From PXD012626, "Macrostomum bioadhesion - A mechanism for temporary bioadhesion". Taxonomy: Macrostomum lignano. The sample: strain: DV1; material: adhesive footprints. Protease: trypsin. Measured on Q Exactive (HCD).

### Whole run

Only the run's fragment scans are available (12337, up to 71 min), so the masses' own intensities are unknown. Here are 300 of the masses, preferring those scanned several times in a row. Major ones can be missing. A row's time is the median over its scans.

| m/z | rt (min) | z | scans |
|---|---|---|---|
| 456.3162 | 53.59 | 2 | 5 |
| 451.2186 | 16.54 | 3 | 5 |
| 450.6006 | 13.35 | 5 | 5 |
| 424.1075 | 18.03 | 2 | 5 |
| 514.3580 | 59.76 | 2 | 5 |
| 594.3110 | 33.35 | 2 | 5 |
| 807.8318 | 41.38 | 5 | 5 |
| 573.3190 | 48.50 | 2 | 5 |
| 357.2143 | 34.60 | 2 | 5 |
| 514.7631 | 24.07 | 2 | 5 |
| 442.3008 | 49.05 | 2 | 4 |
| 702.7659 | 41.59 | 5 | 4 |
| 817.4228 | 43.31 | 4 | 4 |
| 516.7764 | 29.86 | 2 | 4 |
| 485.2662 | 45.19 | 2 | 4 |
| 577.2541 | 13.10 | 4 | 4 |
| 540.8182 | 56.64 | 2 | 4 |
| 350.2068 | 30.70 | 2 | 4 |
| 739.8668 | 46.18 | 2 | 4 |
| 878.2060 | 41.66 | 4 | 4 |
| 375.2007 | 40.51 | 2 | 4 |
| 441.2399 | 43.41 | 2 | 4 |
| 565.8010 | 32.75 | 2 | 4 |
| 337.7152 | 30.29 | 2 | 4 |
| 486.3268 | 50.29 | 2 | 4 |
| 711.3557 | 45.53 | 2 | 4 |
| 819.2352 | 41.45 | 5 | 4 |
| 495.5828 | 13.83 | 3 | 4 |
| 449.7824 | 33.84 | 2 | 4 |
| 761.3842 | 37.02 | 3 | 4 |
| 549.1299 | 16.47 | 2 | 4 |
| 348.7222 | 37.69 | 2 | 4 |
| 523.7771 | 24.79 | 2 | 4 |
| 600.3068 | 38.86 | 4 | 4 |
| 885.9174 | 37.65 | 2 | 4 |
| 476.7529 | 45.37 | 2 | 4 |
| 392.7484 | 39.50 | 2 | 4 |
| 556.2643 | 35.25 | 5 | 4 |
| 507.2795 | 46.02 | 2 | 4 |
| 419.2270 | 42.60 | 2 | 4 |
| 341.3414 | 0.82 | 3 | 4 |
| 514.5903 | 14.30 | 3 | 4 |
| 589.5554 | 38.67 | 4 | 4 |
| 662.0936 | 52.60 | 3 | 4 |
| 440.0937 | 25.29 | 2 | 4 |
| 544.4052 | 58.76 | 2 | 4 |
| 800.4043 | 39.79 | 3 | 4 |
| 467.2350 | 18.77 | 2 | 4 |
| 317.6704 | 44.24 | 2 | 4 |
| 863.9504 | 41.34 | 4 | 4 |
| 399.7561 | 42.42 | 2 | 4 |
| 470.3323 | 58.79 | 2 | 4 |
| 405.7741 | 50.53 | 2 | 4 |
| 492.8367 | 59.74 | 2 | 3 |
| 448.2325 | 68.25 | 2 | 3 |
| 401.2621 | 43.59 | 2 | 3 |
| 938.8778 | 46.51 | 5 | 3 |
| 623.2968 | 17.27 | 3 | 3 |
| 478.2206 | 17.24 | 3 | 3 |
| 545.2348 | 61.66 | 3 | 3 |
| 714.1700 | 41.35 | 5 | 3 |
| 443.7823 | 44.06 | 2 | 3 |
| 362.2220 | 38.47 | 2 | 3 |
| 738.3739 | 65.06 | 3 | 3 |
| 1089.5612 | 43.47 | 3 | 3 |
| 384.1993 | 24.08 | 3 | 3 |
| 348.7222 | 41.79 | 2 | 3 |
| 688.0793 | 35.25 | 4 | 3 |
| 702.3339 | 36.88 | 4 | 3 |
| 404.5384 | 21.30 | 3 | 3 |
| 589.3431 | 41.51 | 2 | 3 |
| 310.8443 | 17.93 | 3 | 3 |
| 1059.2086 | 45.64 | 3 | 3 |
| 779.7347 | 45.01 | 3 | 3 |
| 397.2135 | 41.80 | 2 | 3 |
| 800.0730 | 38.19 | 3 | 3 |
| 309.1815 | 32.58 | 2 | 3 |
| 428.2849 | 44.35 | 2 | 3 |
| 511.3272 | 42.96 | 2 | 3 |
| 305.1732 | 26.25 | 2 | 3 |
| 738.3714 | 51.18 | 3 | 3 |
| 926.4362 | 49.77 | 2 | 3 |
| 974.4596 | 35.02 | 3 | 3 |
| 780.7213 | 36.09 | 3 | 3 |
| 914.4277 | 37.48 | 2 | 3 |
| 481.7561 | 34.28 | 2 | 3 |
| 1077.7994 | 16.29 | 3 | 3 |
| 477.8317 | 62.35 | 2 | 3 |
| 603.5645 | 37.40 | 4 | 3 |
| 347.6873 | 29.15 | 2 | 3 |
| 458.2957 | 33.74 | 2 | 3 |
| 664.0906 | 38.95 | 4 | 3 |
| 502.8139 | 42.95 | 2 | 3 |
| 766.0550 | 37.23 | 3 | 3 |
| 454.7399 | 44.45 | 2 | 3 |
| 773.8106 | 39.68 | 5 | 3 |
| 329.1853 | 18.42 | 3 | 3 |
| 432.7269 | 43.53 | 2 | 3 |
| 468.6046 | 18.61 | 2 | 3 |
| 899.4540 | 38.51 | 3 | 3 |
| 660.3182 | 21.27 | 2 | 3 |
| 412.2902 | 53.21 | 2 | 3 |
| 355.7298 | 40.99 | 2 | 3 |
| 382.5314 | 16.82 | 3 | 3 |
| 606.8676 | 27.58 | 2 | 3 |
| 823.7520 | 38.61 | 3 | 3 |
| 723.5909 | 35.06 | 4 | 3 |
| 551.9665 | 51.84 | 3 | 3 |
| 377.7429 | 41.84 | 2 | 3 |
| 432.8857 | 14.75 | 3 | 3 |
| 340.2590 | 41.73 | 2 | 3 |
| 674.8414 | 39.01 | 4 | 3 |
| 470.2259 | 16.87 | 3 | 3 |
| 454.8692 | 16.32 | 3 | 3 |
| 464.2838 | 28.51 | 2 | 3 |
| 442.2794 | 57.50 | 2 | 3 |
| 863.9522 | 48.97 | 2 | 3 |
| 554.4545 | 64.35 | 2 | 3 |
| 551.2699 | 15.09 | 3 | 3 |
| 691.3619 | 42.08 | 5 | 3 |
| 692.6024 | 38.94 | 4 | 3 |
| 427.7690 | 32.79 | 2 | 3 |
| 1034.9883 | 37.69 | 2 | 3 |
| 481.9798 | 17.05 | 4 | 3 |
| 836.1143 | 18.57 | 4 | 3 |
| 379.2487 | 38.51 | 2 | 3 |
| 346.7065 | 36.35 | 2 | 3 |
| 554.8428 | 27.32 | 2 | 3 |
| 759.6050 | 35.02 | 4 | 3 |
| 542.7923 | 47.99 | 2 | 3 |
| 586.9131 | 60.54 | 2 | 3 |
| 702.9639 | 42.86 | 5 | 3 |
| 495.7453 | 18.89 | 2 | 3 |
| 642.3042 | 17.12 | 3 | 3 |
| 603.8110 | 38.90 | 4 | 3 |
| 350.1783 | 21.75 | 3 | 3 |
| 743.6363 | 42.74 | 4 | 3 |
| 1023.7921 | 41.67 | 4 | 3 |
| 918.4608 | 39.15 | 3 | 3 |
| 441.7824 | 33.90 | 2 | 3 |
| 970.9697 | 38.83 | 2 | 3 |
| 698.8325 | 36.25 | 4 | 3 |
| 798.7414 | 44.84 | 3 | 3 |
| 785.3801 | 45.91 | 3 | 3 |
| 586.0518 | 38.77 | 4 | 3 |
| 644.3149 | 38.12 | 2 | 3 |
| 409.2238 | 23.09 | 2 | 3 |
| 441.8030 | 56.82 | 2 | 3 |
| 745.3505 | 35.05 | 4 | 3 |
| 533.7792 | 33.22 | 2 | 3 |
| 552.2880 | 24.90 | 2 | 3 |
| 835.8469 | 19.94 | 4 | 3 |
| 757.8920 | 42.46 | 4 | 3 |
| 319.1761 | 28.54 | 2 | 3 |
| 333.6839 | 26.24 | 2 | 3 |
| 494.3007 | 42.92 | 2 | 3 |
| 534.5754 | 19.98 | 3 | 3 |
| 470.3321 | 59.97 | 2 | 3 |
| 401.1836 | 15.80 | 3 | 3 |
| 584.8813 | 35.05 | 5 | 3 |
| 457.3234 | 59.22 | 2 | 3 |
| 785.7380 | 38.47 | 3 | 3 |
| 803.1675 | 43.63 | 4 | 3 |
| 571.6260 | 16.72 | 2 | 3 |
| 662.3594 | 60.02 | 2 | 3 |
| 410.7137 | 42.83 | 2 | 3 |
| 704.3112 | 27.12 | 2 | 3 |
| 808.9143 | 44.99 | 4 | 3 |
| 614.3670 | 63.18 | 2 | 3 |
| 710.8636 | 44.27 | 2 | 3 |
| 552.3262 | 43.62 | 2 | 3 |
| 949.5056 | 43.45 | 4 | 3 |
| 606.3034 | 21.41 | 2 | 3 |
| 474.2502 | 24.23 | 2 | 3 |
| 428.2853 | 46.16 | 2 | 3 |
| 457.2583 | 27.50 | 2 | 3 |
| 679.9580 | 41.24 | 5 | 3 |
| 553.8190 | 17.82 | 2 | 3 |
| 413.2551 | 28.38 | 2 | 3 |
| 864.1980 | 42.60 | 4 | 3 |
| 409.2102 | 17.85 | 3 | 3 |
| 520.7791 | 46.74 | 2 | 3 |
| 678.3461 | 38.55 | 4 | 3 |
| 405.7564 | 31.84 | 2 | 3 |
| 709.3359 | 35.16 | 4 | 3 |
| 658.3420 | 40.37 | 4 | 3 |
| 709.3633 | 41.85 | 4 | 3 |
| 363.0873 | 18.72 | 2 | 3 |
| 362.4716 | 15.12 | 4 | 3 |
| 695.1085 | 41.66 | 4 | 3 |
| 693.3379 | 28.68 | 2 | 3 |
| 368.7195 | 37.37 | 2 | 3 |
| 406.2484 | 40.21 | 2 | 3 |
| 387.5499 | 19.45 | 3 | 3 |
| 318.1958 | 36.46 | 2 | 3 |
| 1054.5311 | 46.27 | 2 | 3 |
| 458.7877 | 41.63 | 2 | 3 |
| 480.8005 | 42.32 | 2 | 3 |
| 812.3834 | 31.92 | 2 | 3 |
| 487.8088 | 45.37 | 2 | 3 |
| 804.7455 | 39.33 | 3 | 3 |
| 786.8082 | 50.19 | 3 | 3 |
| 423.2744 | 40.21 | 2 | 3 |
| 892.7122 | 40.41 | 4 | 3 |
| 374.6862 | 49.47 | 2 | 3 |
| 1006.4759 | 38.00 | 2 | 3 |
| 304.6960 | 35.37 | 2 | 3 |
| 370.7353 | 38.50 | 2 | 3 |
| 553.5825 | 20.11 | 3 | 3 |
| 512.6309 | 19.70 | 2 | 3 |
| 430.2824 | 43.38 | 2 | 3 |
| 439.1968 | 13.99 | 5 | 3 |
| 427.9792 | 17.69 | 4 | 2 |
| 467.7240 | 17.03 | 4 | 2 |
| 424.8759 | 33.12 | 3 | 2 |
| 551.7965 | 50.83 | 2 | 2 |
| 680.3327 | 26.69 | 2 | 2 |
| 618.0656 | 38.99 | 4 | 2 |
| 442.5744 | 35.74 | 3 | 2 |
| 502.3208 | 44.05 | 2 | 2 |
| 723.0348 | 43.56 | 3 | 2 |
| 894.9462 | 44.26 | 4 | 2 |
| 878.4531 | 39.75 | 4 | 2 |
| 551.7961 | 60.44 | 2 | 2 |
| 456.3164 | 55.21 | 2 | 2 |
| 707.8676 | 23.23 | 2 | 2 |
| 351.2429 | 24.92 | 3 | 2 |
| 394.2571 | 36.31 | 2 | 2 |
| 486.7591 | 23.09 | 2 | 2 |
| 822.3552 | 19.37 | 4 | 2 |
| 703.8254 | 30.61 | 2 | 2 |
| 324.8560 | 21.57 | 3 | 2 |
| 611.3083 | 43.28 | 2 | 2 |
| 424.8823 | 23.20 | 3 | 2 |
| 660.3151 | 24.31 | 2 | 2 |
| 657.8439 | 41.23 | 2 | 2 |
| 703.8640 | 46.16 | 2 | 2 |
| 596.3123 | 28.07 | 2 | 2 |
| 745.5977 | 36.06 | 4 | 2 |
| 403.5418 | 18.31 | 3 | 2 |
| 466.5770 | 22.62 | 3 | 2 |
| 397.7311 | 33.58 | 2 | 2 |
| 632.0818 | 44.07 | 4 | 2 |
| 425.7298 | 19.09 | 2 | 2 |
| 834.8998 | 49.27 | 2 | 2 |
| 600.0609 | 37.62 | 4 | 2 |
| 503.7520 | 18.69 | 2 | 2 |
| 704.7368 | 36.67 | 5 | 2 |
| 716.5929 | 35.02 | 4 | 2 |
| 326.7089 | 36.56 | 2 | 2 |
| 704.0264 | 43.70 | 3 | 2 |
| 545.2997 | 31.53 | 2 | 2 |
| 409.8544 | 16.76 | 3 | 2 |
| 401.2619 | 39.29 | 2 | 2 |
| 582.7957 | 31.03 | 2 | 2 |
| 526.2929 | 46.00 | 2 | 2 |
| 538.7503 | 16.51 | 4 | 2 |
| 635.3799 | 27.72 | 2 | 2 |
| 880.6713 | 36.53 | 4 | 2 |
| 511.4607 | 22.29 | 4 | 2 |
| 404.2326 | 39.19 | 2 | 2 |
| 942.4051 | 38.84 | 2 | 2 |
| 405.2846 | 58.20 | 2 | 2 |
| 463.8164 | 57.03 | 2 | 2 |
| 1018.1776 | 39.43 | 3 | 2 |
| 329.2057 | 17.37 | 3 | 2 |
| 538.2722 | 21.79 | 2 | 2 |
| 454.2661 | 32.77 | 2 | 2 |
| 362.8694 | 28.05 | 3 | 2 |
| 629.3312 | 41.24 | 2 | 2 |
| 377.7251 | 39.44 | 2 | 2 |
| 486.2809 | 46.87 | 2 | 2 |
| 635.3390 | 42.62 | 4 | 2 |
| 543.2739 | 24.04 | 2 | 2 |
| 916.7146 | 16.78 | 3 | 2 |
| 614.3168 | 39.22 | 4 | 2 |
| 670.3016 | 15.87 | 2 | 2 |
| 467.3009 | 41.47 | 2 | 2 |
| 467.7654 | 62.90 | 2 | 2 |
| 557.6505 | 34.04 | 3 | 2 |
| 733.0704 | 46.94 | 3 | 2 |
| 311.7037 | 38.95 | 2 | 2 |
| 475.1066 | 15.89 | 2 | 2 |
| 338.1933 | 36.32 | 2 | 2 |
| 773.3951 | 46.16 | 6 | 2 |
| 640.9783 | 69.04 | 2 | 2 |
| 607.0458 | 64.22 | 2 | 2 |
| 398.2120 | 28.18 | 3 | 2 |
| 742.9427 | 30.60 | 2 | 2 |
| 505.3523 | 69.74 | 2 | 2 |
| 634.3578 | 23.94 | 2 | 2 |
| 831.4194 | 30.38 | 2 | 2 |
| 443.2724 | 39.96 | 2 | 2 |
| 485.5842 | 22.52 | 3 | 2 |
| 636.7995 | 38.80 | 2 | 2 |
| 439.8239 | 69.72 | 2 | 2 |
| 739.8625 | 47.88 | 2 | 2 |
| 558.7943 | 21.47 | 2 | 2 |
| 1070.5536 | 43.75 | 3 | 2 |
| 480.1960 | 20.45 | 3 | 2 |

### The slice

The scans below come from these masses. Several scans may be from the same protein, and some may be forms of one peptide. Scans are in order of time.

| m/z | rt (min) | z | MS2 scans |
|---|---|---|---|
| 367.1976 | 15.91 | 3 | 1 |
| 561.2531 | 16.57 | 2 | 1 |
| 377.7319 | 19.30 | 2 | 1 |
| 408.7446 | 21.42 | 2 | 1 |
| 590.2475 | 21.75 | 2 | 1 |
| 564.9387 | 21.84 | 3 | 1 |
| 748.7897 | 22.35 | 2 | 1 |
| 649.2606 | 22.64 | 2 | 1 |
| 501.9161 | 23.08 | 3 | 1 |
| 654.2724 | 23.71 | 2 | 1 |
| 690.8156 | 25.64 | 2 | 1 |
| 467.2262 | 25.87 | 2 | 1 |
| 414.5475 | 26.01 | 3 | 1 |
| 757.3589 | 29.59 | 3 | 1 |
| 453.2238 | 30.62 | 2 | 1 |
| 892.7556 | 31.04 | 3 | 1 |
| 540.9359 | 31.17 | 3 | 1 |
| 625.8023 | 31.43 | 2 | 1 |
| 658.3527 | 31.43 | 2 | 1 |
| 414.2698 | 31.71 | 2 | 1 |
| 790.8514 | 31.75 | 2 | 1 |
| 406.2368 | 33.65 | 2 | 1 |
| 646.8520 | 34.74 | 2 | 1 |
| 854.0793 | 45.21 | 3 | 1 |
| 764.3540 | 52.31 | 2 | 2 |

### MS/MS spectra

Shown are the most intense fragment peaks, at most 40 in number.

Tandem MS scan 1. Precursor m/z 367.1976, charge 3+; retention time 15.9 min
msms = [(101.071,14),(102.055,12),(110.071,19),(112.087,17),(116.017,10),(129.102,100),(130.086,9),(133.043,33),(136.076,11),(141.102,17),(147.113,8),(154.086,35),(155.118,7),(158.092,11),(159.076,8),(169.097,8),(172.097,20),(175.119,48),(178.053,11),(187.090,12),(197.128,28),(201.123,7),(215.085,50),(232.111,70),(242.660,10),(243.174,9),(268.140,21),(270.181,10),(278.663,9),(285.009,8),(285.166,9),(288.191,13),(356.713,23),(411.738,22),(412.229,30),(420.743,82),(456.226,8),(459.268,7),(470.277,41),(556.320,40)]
Peak labels: 101.071 = Q immonium, 112.087 = R-NH3 immonium, 133.043 = a1, 158.092 = y1-NH3, 175.119 = y1, 232.111 = a2, 278.663 = y5++, 285.166 = QR internal, 356.713 = y6++, 412.229 = y7-NH3++, 420.743 = y7++, 459.268 = y4, 470.277 = y8++, 556.320 = y5
Best hit: C[Carbamidomethyl]VQRPGQVR
Est. probability: 99%
Lower-ranked matches: -

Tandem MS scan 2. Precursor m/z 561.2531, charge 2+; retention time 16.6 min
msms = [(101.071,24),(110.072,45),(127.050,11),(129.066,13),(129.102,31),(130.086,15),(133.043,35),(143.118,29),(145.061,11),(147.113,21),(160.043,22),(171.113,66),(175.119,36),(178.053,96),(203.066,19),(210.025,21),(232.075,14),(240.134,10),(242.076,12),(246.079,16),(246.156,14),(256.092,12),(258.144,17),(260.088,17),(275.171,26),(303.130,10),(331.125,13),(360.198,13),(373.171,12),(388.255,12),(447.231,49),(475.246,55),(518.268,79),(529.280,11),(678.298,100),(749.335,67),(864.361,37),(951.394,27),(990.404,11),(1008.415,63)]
Peak labels: 127.050 = GS-H2O internal, 133.043 = C(cam) immonium, 143.118 = a2, 145.061 = GS internal, 171.113 = b2, 175.119 = y1, 203.066 = SD internal, 232.075 = AC[Carbamidomethyl] internal, 240.134 = b3-H2O, 242.076 = GSD-H2O internal, 246.156 = y2, 258.144 = b3, 260.088 = GSD internal, 331.125 = GSDA internal, 360.198 = y3, 373.171 = b4, 447.231 = y4, 518.268 = y5, 678.298 = y6, 749.335 = y7, 864.361 = y8, 951.394 = y9, 990.404 = y10-H2O, 1008.415 = y10
Best hit: LGSDAC[Carbamidomethyl]ASNAR
Est. probability: 99%
Lower-ranked matches: -

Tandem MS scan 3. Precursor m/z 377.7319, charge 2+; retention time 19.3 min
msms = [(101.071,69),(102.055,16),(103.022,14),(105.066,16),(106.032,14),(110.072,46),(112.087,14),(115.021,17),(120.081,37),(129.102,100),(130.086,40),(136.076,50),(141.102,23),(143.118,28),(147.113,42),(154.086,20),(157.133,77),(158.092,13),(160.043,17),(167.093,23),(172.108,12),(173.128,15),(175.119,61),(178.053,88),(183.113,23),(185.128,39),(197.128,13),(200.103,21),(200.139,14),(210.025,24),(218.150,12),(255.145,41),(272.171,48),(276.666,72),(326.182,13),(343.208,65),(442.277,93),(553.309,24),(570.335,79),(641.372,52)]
Peak labels: 101.071 = Q immonium, 112.087 = R-NH3 immonium, 157.133 = a2, 158.092 = y1-NH3, 172.108 = AQ-CO internal, 175.119 = y1, 185.128 = b2, 200.103 = AQ internal, 255.145 = y2-NH3, 272.171 = y2, 326.182 = y3-NH3, 343.208 = y3, 442.277 = y4, 553.309 = y5-NH3, 570.335 = y5, 641.372 = y6
Best hit: LAQVAPR
Est. probability: 99%
Lower-ranked matches: -

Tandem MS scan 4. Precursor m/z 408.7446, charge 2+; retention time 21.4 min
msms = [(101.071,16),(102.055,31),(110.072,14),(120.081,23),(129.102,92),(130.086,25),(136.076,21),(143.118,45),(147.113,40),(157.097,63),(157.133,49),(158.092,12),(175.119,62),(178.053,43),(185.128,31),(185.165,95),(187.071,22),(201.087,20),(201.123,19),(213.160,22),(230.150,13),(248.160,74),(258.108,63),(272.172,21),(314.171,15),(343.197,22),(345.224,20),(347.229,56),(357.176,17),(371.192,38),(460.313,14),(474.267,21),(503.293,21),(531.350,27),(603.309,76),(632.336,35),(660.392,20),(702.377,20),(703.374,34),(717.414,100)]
Peak labels: 102.055 = E immonium, 129.102 = a2, 130.086 = y1-NH3, 147.113 = y1, 157.097 = b2, 230.150 = y2-H2O, 248.160 = y2, 258.108 = GEA internal, 314.171 = EAI internal, 347.229 = y3, 357.176 = b4, 371.192 = GEAI internal, 460.313 = y4, 531.350 = y5, 660.392 = y6, 717.414 = y7
Best hit: VGEAIVTK
Est. probability: 99%
Lower-ranked matches: -

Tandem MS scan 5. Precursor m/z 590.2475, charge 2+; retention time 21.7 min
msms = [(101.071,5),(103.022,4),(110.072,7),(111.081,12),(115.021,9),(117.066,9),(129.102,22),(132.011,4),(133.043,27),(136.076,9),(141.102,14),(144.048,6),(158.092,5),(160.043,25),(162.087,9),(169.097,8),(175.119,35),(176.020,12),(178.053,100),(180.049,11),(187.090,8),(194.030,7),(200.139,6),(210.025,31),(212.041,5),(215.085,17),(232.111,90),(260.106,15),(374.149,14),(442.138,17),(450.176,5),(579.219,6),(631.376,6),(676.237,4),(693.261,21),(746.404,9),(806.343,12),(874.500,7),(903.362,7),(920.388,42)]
Peak labels: 133.043 = a1, 158.092 = y1-NH3, 175.119 = y1, 232.111 = a2, 260.106 = b2, 374.149 = b3, 450.176 = y3, 579.219 = y4, 676.237 = y5-NH3, 693.261 = y5, 806.343 = y6, 903.362 = y7-NH3, 920.388 = y7
Best hit: C[Carbamidomethyl]VNINEC[Carbamidomethyl]DR
Est. probability: 99%
Lower-ranked matches: -

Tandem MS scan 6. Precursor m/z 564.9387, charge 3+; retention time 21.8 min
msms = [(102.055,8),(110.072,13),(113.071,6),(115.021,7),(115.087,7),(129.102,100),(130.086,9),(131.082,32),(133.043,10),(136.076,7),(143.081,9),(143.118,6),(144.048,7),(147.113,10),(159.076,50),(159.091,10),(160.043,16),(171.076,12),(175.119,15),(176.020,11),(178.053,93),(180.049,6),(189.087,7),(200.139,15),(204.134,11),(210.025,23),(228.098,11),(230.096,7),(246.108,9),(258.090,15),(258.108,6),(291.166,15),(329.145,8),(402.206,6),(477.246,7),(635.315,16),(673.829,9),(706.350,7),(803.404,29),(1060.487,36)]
Peak labels: 129.102 = y1-H2O, 130.086 = y1-NH3, 131.082 = a2, 133.043 = C(cam) immonium, 147.113 = y1, 159.076 = b2, 159.091 = W immonium, 171.076 = ST-H2O internal, 189.087 = ST internal, 200.139 = AK internal, 204.134 = y2, 228.098 = b3-H2O, 230.096 = PC[Carbamidomethyl]-CO internal, 246.108 = b3, 258.090 = PC[Carbamidomethyl] internal, 291.166 = y3, 329.145 = b4-H2O, 402.206 = y8++, 477.246 = y4, 635.315 = y6, 673.829 = y13++, 706.350 = y7, 803.404 = y8, 1060.487 = y10
Best hit: TGSTSAKPC[Carbamidomethyl]PAGTWSGK
Est. probability: 99%
Lower-ranked matches: -

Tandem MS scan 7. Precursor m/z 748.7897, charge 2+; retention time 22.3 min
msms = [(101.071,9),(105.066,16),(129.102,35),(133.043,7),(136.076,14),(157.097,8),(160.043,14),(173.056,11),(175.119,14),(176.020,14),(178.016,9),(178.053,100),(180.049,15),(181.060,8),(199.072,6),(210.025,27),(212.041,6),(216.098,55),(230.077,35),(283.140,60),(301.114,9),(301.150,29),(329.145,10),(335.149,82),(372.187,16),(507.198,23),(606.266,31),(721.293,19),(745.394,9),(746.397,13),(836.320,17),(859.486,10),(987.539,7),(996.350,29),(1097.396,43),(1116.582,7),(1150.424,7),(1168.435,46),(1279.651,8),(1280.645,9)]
Peak labels: 129.102 = GV-CO internal, 133.043 = C(cam) immonium, 157.097 = GV internal, 173.056 = b2, 175.119 = y1, 230.077 = b3, 301.150 = a4, 329.145 = b4, 335.149 = y2, 507.198 = y4, 606.266 = y5, 721.293 = y6, 836.320 = y7, 996.350 = y8, 1097.396 = y9, 1150.424 = y10-H2O, 1168.435 = y10
Best hit: GDGVATC[Carbamidomethyl]DDVGDC[Carbamidomethyl]R
Est. probability: 99%
Lower-ranked matches: -

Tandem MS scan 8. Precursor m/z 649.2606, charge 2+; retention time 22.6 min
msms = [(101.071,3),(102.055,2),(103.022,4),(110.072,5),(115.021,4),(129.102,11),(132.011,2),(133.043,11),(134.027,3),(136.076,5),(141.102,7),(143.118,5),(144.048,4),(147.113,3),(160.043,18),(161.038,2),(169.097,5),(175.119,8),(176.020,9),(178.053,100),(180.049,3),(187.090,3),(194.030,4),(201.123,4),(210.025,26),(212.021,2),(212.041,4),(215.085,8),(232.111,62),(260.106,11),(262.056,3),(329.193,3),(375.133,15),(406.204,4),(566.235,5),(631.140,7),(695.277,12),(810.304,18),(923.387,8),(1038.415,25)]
Peak labels: 102.055 = E immonium, 133.043 = a1, 175.119 = y1, 232.111 = a2, 260.106 = b2, 375.133 = b3, 406.204 = y4, 566.235 = y5, 695.277 = y6, 810.304 = y7, 923.387 = y8, 1038.415 = y9
Best hit: C[Carbamidomethyl]VDIDEC[Carbamidomethyl]SGSR
Est. probability: 99%
Lower-ranked matches: -

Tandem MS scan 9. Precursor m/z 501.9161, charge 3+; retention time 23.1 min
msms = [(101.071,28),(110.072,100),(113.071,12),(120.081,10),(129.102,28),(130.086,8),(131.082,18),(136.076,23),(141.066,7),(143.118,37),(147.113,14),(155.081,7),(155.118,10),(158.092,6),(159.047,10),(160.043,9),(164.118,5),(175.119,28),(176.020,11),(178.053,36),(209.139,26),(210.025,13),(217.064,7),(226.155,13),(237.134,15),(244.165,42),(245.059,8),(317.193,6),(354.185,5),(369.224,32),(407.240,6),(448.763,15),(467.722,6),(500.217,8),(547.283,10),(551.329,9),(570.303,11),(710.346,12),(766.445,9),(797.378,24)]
Peak labels: 110.072 = H immonium, 136.076 = Y immonium, 158.092 = y1-NH3, 175.119 = y1, 209.139 = a2, 237.134 = b2, 317.193 = y3, 354.185 = b6++, 407.240 = b4, 467.722 = y8++, 547.283 = y5, 570.303 = b5, 710.346 = y6, 797.378 = y7
Best hit: HVGIYHSYTEAAR
Est. probability: 99%
Lower-ranked matches: -

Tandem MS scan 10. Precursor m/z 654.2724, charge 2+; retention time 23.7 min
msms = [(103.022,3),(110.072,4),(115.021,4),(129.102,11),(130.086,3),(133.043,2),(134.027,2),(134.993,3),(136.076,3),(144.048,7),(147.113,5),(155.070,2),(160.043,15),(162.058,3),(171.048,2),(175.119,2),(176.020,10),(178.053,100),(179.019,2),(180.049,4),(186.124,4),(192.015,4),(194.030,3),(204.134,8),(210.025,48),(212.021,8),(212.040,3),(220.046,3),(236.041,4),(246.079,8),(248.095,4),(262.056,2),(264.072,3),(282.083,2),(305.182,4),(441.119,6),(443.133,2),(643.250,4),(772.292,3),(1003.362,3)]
Peak labels: 129.102 = y1-H2O, 130.086 = y1-NH3, 133.043 = C(cam) immonium, 147.113 = y1, 186.124 = y2-H2O, 204.134 = y2, 305.182 = y3, 643.250 = b5, 772.292 = b6, 1003.362 = b8
Best hit: C[Pyro-carbamidomethyl]RDIDEC[Carbamidomethyl]ATGK
Est. probability: 35%
Lower-ranked matches: other (65%)

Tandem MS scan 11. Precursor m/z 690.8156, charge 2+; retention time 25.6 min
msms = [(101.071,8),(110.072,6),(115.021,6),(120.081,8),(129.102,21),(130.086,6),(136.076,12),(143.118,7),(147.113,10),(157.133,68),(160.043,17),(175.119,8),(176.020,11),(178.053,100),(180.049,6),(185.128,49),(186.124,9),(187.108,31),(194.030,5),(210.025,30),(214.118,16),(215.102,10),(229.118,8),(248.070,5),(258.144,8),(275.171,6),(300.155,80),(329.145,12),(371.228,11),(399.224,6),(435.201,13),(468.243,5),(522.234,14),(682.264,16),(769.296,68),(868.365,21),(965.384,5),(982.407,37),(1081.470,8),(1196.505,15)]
Peak labels: 101.071 = Q immonium, 129.102 = y1-H2O, 130.086 = y1-NH3, 147.113 = y1, 157.133 = a2, 185.128 = b2, 186.124 = VN-CO internal, 187.108 = VS internal, 214.118 = VN internal, 215.102 = DV internal, 229.118 = LD internal, 248.070 = SC[Carbamidomethyl] internal, 258.144 = y2-NH3, 275.171 = y2, 300.155 = b3, 329.145 = DVN internal, 371.228 = a4, 399.224 = b4, 435.201 = y3, 522.234 = y4, 682.264 = y5, 769.296 = y6, 868.365 = y7, 965.384 = y8-NH3, 982.407 = y8, 1081.470 = y9, 1196.505 = y10
Best hit: ALDVNVSC[Carbamidomethyl]SC[Carbamidomethyl]QK
Est. probability: 99%
Lower-ranked matches: -

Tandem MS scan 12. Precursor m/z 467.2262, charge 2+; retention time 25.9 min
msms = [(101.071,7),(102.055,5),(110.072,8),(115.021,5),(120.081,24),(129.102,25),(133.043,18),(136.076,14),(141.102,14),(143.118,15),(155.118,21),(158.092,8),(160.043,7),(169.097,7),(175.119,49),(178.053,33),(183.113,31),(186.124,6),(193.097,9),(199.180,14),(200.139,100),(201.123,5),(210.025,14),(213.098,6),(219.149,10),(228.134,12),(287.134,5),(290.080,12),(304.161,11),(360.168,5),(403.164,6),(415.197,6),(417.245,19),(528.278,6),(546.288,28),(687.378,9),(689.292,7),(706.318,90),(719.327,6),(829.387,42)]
Peak labels: 102.055 = E immonium, 133.043 = C(cam) immonium, 158.092 = y1-NH3, 175.119 = y1, 200.139 = a2, 228.134 = b2, 287.134 = y2-NH3, 290.080 = C[Carbamidomethyl]E internal, 304.161 = y2, 360.168 = a3, 403.164 = LC[Carbamidomethyl]E internal, 417.245 = y3, 528.278 = y4-H2O, 546.288 = y4, 689.292 = y5-NH3, 706.318 = y5
Best hit: NLC[Carbamidomethyl]ELER
Est. probability: 99%
Lower-ranked matches: -

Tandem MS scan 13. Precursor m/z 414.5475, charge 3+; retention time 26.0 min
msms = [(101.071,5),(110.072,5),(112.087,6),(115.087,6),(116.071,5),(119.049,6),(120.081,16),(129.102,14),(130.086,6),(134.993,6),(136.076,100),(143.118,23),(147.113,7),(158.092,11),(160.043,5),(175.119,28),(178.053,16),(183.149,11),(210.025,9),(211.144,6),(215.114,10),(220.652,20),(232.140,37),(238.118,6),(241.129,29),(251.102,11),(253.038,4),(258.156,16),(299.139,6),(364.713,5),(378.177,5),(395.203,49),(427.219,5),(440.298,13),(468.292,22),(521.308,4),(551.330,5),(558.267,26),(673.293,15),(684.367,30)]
Peak labels: 112.087 = R-NH3 immonium, 136.076 = Y immonium, 158.092 = y1-NH3, 175.119 = y1, 183.149 = PL-CO internal, 211.144 = PL internal, 215.114 = y2-NH3, 232.140 = y2, 241.129 = b2-NH3, 258.156 = b2, 378.177 = y3-NH3, 395.203 = y3, 427.219 = PLTD internal, 440.298 = a4, 468.292 = b4, 551.330 = b5-H2O, 558.267 = y4, 673.293 = y5, 684.367 = b6
Best hit: TRPLTDYYGR
Est. probability: 99%
Lower-ranked matches: -

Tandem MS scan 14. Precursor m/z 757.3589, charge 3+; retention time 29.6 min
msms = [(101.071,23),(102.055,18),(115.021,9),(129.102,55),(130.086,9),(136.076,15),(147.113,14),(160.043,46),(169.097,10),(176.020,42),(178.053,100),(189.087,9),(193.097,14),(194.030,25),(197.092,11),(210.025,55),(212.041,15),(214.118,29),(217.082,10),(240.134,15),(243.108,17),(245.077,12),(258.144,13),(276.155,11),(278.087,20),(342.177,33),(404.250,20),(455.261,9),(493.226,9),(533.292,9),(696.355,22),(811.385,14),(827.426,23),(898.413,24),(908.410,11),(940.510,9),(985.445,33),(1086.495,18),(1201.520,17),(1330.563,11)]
Peak labels: 101.071 = Q immonium, 102.055 = E immonium, 129.102 = y1-H2O, 130.086 = y1-NH3, 136.076 = Y immonium, 147.113 = y1, 189.087 = TS internal, 197.092 = b2-NH3, 214.118 = b2, 217.082 = DT internal, 243.108 = NQ internal, 245.077 = DE internal, 258.144 = y2-H2O, 276.155 = y2, 342.177 = b3, 404.250 = y3, 455.261 = b4, 493.226 = y8++, 533.292 = y4, 696.355 = y5, 811.385 = y6, 827.426 = b7, 898.413 = y7, 908.410 = y15++, 940.510 = b8, 985.445 = y8, 1086.495 = y9, 1201.520 = y10, 1330.563 = y11
Best hit: VNQIKDEIEDTSSDYEKEK
Est. probability: 99%
Lower-ranked matches: -

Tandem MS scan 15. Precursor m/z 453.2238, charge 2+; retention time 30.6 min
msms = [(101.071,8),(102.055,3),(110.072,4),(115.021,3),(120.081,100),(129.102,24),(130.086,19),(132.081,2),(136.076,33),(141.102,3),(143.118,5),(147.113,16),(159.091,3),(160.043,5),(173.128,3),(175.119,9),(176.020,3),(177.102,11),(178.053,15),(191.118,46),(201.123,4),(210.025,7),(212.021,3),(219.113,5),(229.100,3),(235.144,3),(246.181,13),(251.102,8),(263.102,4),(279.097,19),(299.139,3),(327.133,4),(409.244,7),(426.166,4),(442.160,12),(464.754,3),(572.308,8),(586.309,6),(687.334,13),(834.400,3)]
Peak labels: 120.081 = F immonium, 129.102 = y1-H2O, 130.086 = y1-NH3, 136.076 = Y immonium, 147.113 = y1, 191.118 = a2, 219.113 = b2, 246.181 = y2, 251.102 = DY-CO internal, 263.102 = FD internal, 279.097 = DY internal, 299.139 = YY-CO internal, 327.133 = YY internal, 409.244 = y3, 426.166 = FDY internal, 442.160 = DYY internal, 572.308 = y4, 687.334 = y5, 834.400 = y6
Best hit: AFDYYVK
Est. probability: 99%
Lower-ranked matches: -

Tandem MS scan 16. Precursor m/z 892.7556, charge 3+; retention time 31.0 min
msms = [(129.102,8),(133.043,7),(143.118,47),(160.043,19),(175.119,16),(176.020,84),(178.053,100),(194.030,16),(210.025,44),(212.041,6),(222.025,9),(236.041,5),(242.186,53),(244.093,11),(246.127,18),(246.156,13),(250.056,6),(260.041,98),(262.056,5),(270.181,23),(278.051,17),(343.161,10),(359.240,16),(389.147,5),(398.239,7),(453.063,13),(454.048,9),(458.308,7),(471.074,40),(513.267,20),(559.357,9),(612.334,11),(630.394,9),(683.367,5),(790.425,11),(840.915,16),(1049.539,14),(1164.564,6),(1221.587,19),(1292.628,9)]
Peak labels: 133.043 = C(cam) immonium, 143.118 = a1, 175.119 = y1, 242.186 = a2, 244.093 = AGD internal, 246.156 = y2, 270.181 = b2, 343.161 = VQD internal, 359.240 = y3, 398.239 = b3, 458.308 = y4, 513.267 = b4, 559.357 = y5, 612.334 = b5, 630.394 = y6, 683.367 = b6, 790.425 = y7, 1049.539 = y10, 1164.564 = y11, 1221.587 = y12, 1292.628 = y13
Best hit: [Carbamidomethyl]-LVQDVANNTNEEAGDGTTC[Carbamidomethyl]ATVLAR
Est. probability: 70%
Lower-ranked matches: other (30%)

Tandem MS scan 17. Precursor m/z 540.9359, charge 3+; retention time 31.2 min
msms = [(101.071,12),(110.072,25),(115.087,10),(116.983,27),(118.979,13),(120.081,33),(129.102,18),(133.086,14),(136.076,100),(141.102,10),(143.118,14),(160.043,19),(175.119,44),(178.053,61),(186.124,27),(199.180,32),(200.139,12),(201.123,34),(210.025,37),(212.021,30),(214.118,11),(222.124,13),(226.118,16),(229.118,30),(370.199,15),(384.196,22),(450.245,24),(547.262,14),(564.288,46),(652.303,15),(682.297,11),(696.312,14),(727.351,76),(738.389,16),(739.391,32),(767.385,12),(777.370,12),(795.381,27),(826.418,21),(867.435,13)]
Peak labels: 101.071 = Q immonium, 110.072 = H immonium, 120.081 = F immonium, 136.076 = Y immonium, 175.119 = y1, 201.123 = SL internal, 450.245 = y3, 547.262 = y4-NH3, 564.288 = y4, 682.297 = b6, 696.312 = PTHC[Carbamidomethyl]SL internal, 727.351 = y5, 767.385 = a7, 777.370 = b7-H2O, 795.381 = b7, 826.418 = y6
Best hit: VPTHC[Carbamidomethyl]SLVYNFQR
Est. probability: 99%
Lower-ranked matches: -

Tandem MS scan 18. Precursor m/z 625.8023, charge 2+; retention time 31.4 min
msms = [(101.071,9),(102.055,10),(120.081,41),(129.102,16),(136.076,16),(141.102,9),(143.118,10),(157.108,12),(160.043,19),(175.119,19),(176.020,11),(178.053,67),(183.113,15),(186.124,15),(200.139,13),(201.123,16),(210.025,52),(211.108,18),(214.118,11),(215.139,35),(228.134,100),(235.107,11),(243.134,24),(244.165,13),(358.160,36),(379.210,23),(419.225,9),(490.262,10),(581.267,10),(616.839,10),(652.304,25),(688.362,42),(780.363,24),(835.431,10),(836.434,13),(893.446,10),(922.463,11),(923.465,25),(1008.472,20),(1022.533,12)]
Peak labels: 101.071 = Q immonium, 102.055 = E immonium, 120.081 = F immonium, 157.108 = y1-H2O, 175.119 = y1, 215.139 = a2, 243.134 = b2, 358.160 = b3, 379.210 = y3, 581.267 = y5, 652.304 = y6, 780.363 = y7, 893.446 = y8, 1008.472 = y9
Best hit: LEDIQASDFGR
Est. probability: 99%
Lower-ranked matches: -

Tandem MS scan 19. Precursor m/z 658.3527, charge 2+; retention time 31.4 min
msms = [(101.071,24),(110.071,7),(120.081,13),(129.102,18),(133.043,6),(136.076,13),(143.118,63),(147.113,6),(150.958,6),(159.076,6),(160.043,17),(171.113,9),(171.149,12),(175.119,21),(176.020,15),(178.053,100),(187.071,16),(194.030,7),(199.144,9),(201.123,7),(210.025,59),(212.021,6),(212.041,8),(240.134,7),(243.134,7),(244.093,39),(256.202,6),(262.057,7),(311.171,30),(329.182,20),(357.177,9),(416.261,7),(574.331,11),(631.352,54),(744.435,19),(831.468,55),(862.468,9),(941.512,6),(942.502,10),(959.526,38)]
Peak labels: 101.071 = Q immonium, 159.076 = a2, 175.119 = y1, 187.071 = b2, 244.093 = b3, 329.182 = a4, 357.177 = b4, 416.261 = y4, 574.331 = y6, 631.352 = y7, 744.435 = y8, 831.468 = y9, 941.512 = y10-H2O, 942.502 = y10-NH3, 959.526 = y10
Best hit: ADGIQSLGGTGALR
Est. probability: 99%
Lower-ranked matches: -

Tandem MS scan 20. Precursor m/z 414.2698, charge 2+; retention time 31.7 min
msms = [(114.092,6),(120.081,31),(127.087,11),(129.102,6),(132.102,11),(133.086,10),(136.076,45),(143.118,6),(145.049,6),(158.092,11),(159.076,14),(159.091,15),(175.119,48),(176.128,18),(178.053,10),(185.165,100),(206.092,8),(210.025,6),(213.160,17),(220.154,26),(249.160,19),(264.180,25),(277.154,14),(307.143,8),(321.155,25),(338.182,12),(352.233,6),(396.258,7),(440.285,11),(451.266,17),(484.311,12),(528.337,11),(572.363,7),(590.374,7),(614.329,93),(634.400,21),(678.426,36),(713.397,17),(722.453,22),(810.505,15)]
Peak labels: no ion series assigned
Best hit: not identified

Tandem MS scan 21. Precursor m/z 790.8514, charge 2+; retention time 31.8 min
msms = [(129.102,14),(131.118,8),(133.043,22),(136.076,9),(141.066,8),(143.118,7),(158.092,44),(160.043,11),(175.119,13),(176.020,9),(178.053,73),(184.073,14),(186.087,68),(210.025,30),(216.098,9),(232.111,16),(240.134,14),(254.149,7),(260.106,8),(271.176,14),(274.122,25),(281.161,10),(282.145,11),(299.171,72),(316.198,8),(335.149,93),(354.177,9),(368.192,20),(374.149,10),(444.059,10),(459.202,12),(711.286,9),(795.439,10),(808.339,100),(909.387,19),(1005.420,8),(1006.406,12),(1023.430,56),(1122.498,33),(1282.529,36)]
Peak labels: 133.043 = C(cam) immonium, 158.092 = a2, 175.119 = y1, 186.087 = b2, 216.098 = NT internal, 232.111 = C[Carbamidomethyl]V-CO internal, 260.106 = C[Carbamidomethyl]V internal, 271.176 = a3, 274.122 = LC[Carbamidomethyl] internal, 281.161 = b3-H2O, 282.145 = b3-NH3, 299.171 = b3, 335.149 = y2, 374.149 = C[Carbamidomethyl]VN internal, 459.202 = b4, 711.286 = y6, 808.339 = y7, 909.387 = y8, 1005.420 = y9-H2O, 1006.406 = y9-NH3, 1023.430 = y9, 1122.498 = y10, 1282.529 = y11
Best hit: NALC[Carbamidomethyl]VNTPGGFDC[Carbamidomethyl]R
Est. probability: 99%
Lower-ranked matches: -

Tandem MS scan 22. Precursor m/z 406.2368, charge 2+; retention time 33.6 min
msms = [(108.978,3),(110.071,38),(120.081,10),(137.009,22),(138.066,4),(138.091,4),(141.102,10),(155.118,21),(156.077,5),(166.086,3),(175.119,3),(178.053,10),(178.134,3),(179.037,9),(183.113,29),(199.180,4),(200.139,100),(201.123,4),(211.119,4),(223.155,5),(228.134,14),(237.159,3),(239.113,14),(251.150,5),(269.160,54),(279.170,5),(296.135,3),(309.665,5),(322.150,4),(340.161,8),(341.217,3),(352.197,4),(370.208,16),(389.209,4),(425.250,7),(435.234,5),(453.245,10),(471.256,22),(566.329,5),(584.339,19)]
Peak labels: no ion series assigned
Best hit: no peptide assigned

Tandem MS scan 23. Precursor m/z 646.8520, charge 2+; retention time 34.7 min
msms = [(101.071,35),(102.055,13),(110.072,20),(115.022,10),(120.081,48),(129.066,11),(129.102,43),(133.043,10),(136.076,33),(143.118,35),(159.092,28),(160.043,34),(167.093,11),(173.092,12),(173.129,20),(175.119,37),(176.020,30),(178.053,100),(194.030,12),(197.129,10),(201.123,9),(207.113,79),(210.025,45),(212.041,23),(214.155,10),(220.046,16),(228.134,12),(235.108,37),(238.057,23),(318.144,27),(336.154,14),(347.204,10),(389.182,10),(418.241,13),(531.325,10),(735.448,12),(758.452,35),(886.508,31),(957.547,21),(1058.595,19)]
Peak labels: 101.071 = Q immonium, 120.081 = F immonium, 175.119 = y1, 207.113 = a2, 235.108 = b2, 318.144 = b3-H2O, 336.154 = b3, 347.204 = y3, 389.182 = b4-H2O, 418.241 = y4, 531.325 = y5, 758.452 = y7, 886.508 = y8, 957.547 = y9, 1058.595 = y10
Best hit: SFTAQLNLATAR
Est. probability: 99%
Lower-ranked matches: -

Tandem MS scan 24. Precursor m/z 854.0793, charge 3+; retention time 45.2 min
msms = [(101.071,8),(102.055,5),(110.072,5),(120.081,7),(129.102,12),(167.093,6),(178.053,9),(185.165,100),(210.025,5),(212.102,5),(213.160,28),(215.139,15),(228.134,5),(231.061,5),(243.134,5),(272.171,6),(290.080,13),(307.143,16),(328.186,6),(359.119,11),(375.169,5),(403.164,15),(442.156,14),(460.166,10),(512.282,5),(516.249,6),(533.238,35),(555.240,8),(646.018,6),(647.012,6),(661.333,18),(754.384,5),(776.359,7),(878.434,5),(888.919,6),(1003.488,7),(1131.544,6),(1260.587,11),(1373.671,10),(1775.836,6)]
Peak labels: 101.071 = Q immonium, 102.055 = E immonium, 129.102 = y1-H2O, 185.165 = a2, 213.160 = b2, 215.139 = TI internal, 228.134 = NL internal, 231.061 = DD internal, 243.134 = EI internal, 290.080 = C[Carbamidomethyl]E internal, 307.143 = y2, 328.186 = b3, 359.119 = DDQ internal, 375.169 = TIC[Carbamidomethyl] internal, 403.164 = IC[Carbamidomethyl]E internal, 460.166 = DDQT internal, 516.249 = IC[Carbamidomethyl]EI internal, 533.238 = y4, 661.333 = y5, 776.359 = y6, 1003.488 = y8, 1131.544 = y9, 1260.587 = y10, 1373.671 = y11, 1775.836 = y14
Best hit: LVDDQTIC[Carbamidomethyl]EIIEQNLDKPEC[Carbamidomethyl]K
Est. probability: 99%
Lower-ranked matches: -

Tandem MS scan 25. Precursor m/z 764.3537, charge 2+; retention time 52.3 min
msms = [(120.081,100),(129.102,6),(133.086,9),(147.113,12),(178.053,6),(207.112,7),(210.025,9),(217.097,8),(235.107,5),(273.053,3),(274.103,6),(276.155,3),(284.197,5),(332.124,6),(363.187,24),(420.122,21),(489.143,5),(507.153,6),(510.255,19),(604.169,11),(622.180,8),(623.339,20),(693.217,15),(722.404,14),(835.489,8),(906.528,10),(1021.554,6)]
Peak labels: 120.081 = F immonium, 129.102 = y1-H2O, 147.113 = y1, 207.112 = FS-CO internal, 217.097 = FS-H2O internal, 235.107 = FS internal, 273.053 = b2, 274.103 = SDA internal, 276.155 = y2, 284.197 = ALV internal, 363.187 = y3, 420.122 = b3, 489.143 = b4-H2O, 507.153 = b4, 510.255 = y4, 604.169 = b5-H2O, 622.180 = b5, 623.339 = y5, 693.217 = b6, 722.404 = y6, 835.489 = y7, 906.528 = y8, 1021.554 = y9
Best hit: C[Pyro-carbamidomethyl]EFSDALVLFSEK
Est. probability: 75%
Lower-ranked matches: other (25%)

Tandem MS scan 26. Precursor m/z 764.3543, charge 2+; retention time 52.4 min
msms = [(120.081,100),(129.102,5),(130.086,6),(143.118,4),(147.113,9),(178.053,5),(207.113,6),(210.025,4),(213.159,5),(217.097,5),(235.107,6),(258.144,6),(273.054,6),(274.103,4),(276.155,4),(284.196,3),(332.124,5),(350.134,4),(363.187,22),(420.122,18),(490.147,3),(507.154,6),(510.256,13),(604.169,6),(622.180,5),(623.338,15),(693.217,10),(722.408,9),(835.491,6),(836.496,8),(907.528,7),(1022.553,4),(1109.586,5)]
Peak labels: 120.081 = F immonium, 129.102 = y1-H2O, 130.086 = y1-NH3, 147.113 = y1, 207.113 = FS-CO internal, 213.159 = LV internal, 217.097 = FS-H2O internal, 235.107 = FS internal, 258.144 = y2-H2O, 273.054 = b2, 274.103 = SDA internal, 276.155 = y2, 284.196 = ALV internal, 332.124 = FSD-H2O internal, 350.134 = FSD internal, 363.187 = y3, 420.122 = b3, 507.154 = b4, 510.256 = y4, 604.169 = b5-H2O, 622.180 = b5, 623.338 = y5, 693.217 = b6, 722.408 = y6, 835.491 = y7
Best hit: C[Pyro-carbamidomethyl]EFSDALVLFSEK
Est. probability: 75%
Lower-ranked matches: other (25%)

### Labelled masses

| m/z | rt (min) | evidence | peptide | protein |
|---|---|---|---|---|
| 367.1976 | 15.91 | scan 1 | C[Carbamidomethyl]VQRPGQVR | SUEL-type lectin domain-containing protein (A0A267FPS5) |
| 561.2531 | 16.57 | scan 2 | LGSDAC[Carbamidomethyl]ASNAR | Uncharacterized protein (A0A267GDJ0) |
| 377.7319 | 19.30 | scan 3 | LAQVAPR | SUEL-type lectin domain-containing protein (A0A267FPS5) |
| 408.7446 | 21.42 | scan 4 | VGEAIVTK | Heat shock protein 60 (A0A1I8JF38) |
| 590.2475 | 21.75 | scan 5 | C[Carbamidomethyl]VNINEC[Carbamidomethyl]DR | Uncharacterized protein (A0A267GDJ0) |
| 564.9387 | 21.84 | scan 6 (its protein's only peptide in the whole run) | TGSTSAKPC[Carbamidomethyl]PAGTWSGK | Tyrosine-protein kinase ephrin type A/B receptor-like domain-containing protein (A0A267G763) (rests on one peptide) |
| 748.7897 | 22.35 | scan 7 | GDGVATC[Carbamidomethyl]DDVGDC[Carbamidomethyl]R | Uncharacterized protein (A0A267GDJ0) |
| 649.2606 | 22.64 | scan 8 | C[Carbamidomethyl]VDIDEC[Carbamidomethyl]SGSR | Uncharacterized protein (A0A267GDJ0) |
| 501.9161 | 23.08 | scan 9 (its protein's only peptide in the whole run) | HVGIYHSYTEAAR | Deltameth_res domain-containing protein (A0A267DFA6) (rests on one peptide) |
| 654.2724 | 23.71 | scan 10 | C[Pyro-carbamidomethyl]RDIDEC[Carbamidomethyl]ATGK (only a guess) | Uncharacterized protein (A0A267GDJ0), if the peptide is right |
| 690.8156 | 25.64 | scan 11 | ALDVNVSC[Carbamidomethyl]SC[Carbamidomethyl]QK | Uncharacterized protein (A0A267GDJ0) |
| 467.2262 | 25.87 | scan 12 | NLC[Carbamidomethyl]ELER | Uncharacterized protein (A0A267GDJ0) |
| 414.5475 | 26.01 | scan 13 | TRPLTDYYGR | ADK_lid domain-containing protein (A0A1I8J1K1) |
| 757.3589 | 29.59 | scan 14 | VNQIKDEIEDTSSDYEKEK | Heat shock protein 60 (A0A1I8JF38) |
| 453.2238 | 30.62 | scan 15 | AFDYYVK | UspA domain-containing protein (A0A267FZA7) |
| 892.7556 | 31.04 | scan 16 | [Carbamidomethyl]-LVQDVANNTNEEAGDGTTC[Carbamidomethyl]ATVLAR (uncertain) | Heat shock protein 60 (A0A1I8JF38), if the peptide is right |
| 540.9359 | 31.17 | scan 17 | VPTHC[Carbamidomethyl]SLVYNFQR | Uncharacterized protein (A0A267GDJ0) |
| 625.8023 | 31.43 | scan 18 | LEDIQASDFGR | Heat shock protein 60 (A0A1I8JF38) |
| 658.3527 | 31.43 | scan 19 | ADGIQSLGGTGALR | Uncharacterized protein (A0A267GL87) |
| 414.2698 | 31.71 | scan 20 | unlabelled | - |
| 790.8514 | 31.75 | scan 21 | NALC[Carbamidomethyl]VNTPGGFDC[Carbamidomethyl]R | Uncharacterized protein (A0A267GDJ0) |
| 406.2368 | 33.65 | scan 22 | unlabelled | - |
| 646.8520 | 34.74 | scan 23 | SFTAQLNLATAR | SUEL-type lectin domain-containing protein (A0A267FPS5) |
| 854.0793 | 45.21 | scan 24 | LVDDQTIC[Carbamidomethyl]EIIEQNLDKPEC[Carbamidomethyl]K | ADK_lid domain-containing protein (A0A1I8J1K1) |
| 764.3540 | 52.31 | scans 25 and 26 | C[Pyro-carbamidomethyl]EFSDALVLFSEK (uncertain) | Heat shock protein 60 (A0A1I8JF38), if the peptide is right |

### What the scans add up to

- Scans 1, 3 and 23: 3 peptides of SUEL-type lectin domain-containing protein (BOX15_Mlig034414g1, A0A267FPS5). These scans cover residues 299-307, 526-537 and 3460-3466 of its 3494 residues.
- Scans 2, 5, 7, 8, 11, 12, 17 and 21: 8 peptides of Uncharacterized protein (BOX15_Mlig025420g2, A0A267GDJ0). These scans cover residues 2484-2494, 2533-2543, 2686-2699, 2875-2888, 3387-3395, 4152-4158, 4182-4194 and 4247-4258 of its 4265 residues. Scan 10 may belong here too.
- Scans 4, 14 and 18: 3 peptides of Heat shock protein 60 (A0A1I8JF38). These scans cover residues 337-355 and 374-392 of its 584 residues. Scans 16, 25 and 26 may belong here too.
- Scans 13 and 24: 2 peptides of ADK_lid domain-containing protein (A0A1I8J1K1). These scans cover residues 377-397 and 531-540 of its 567 residues.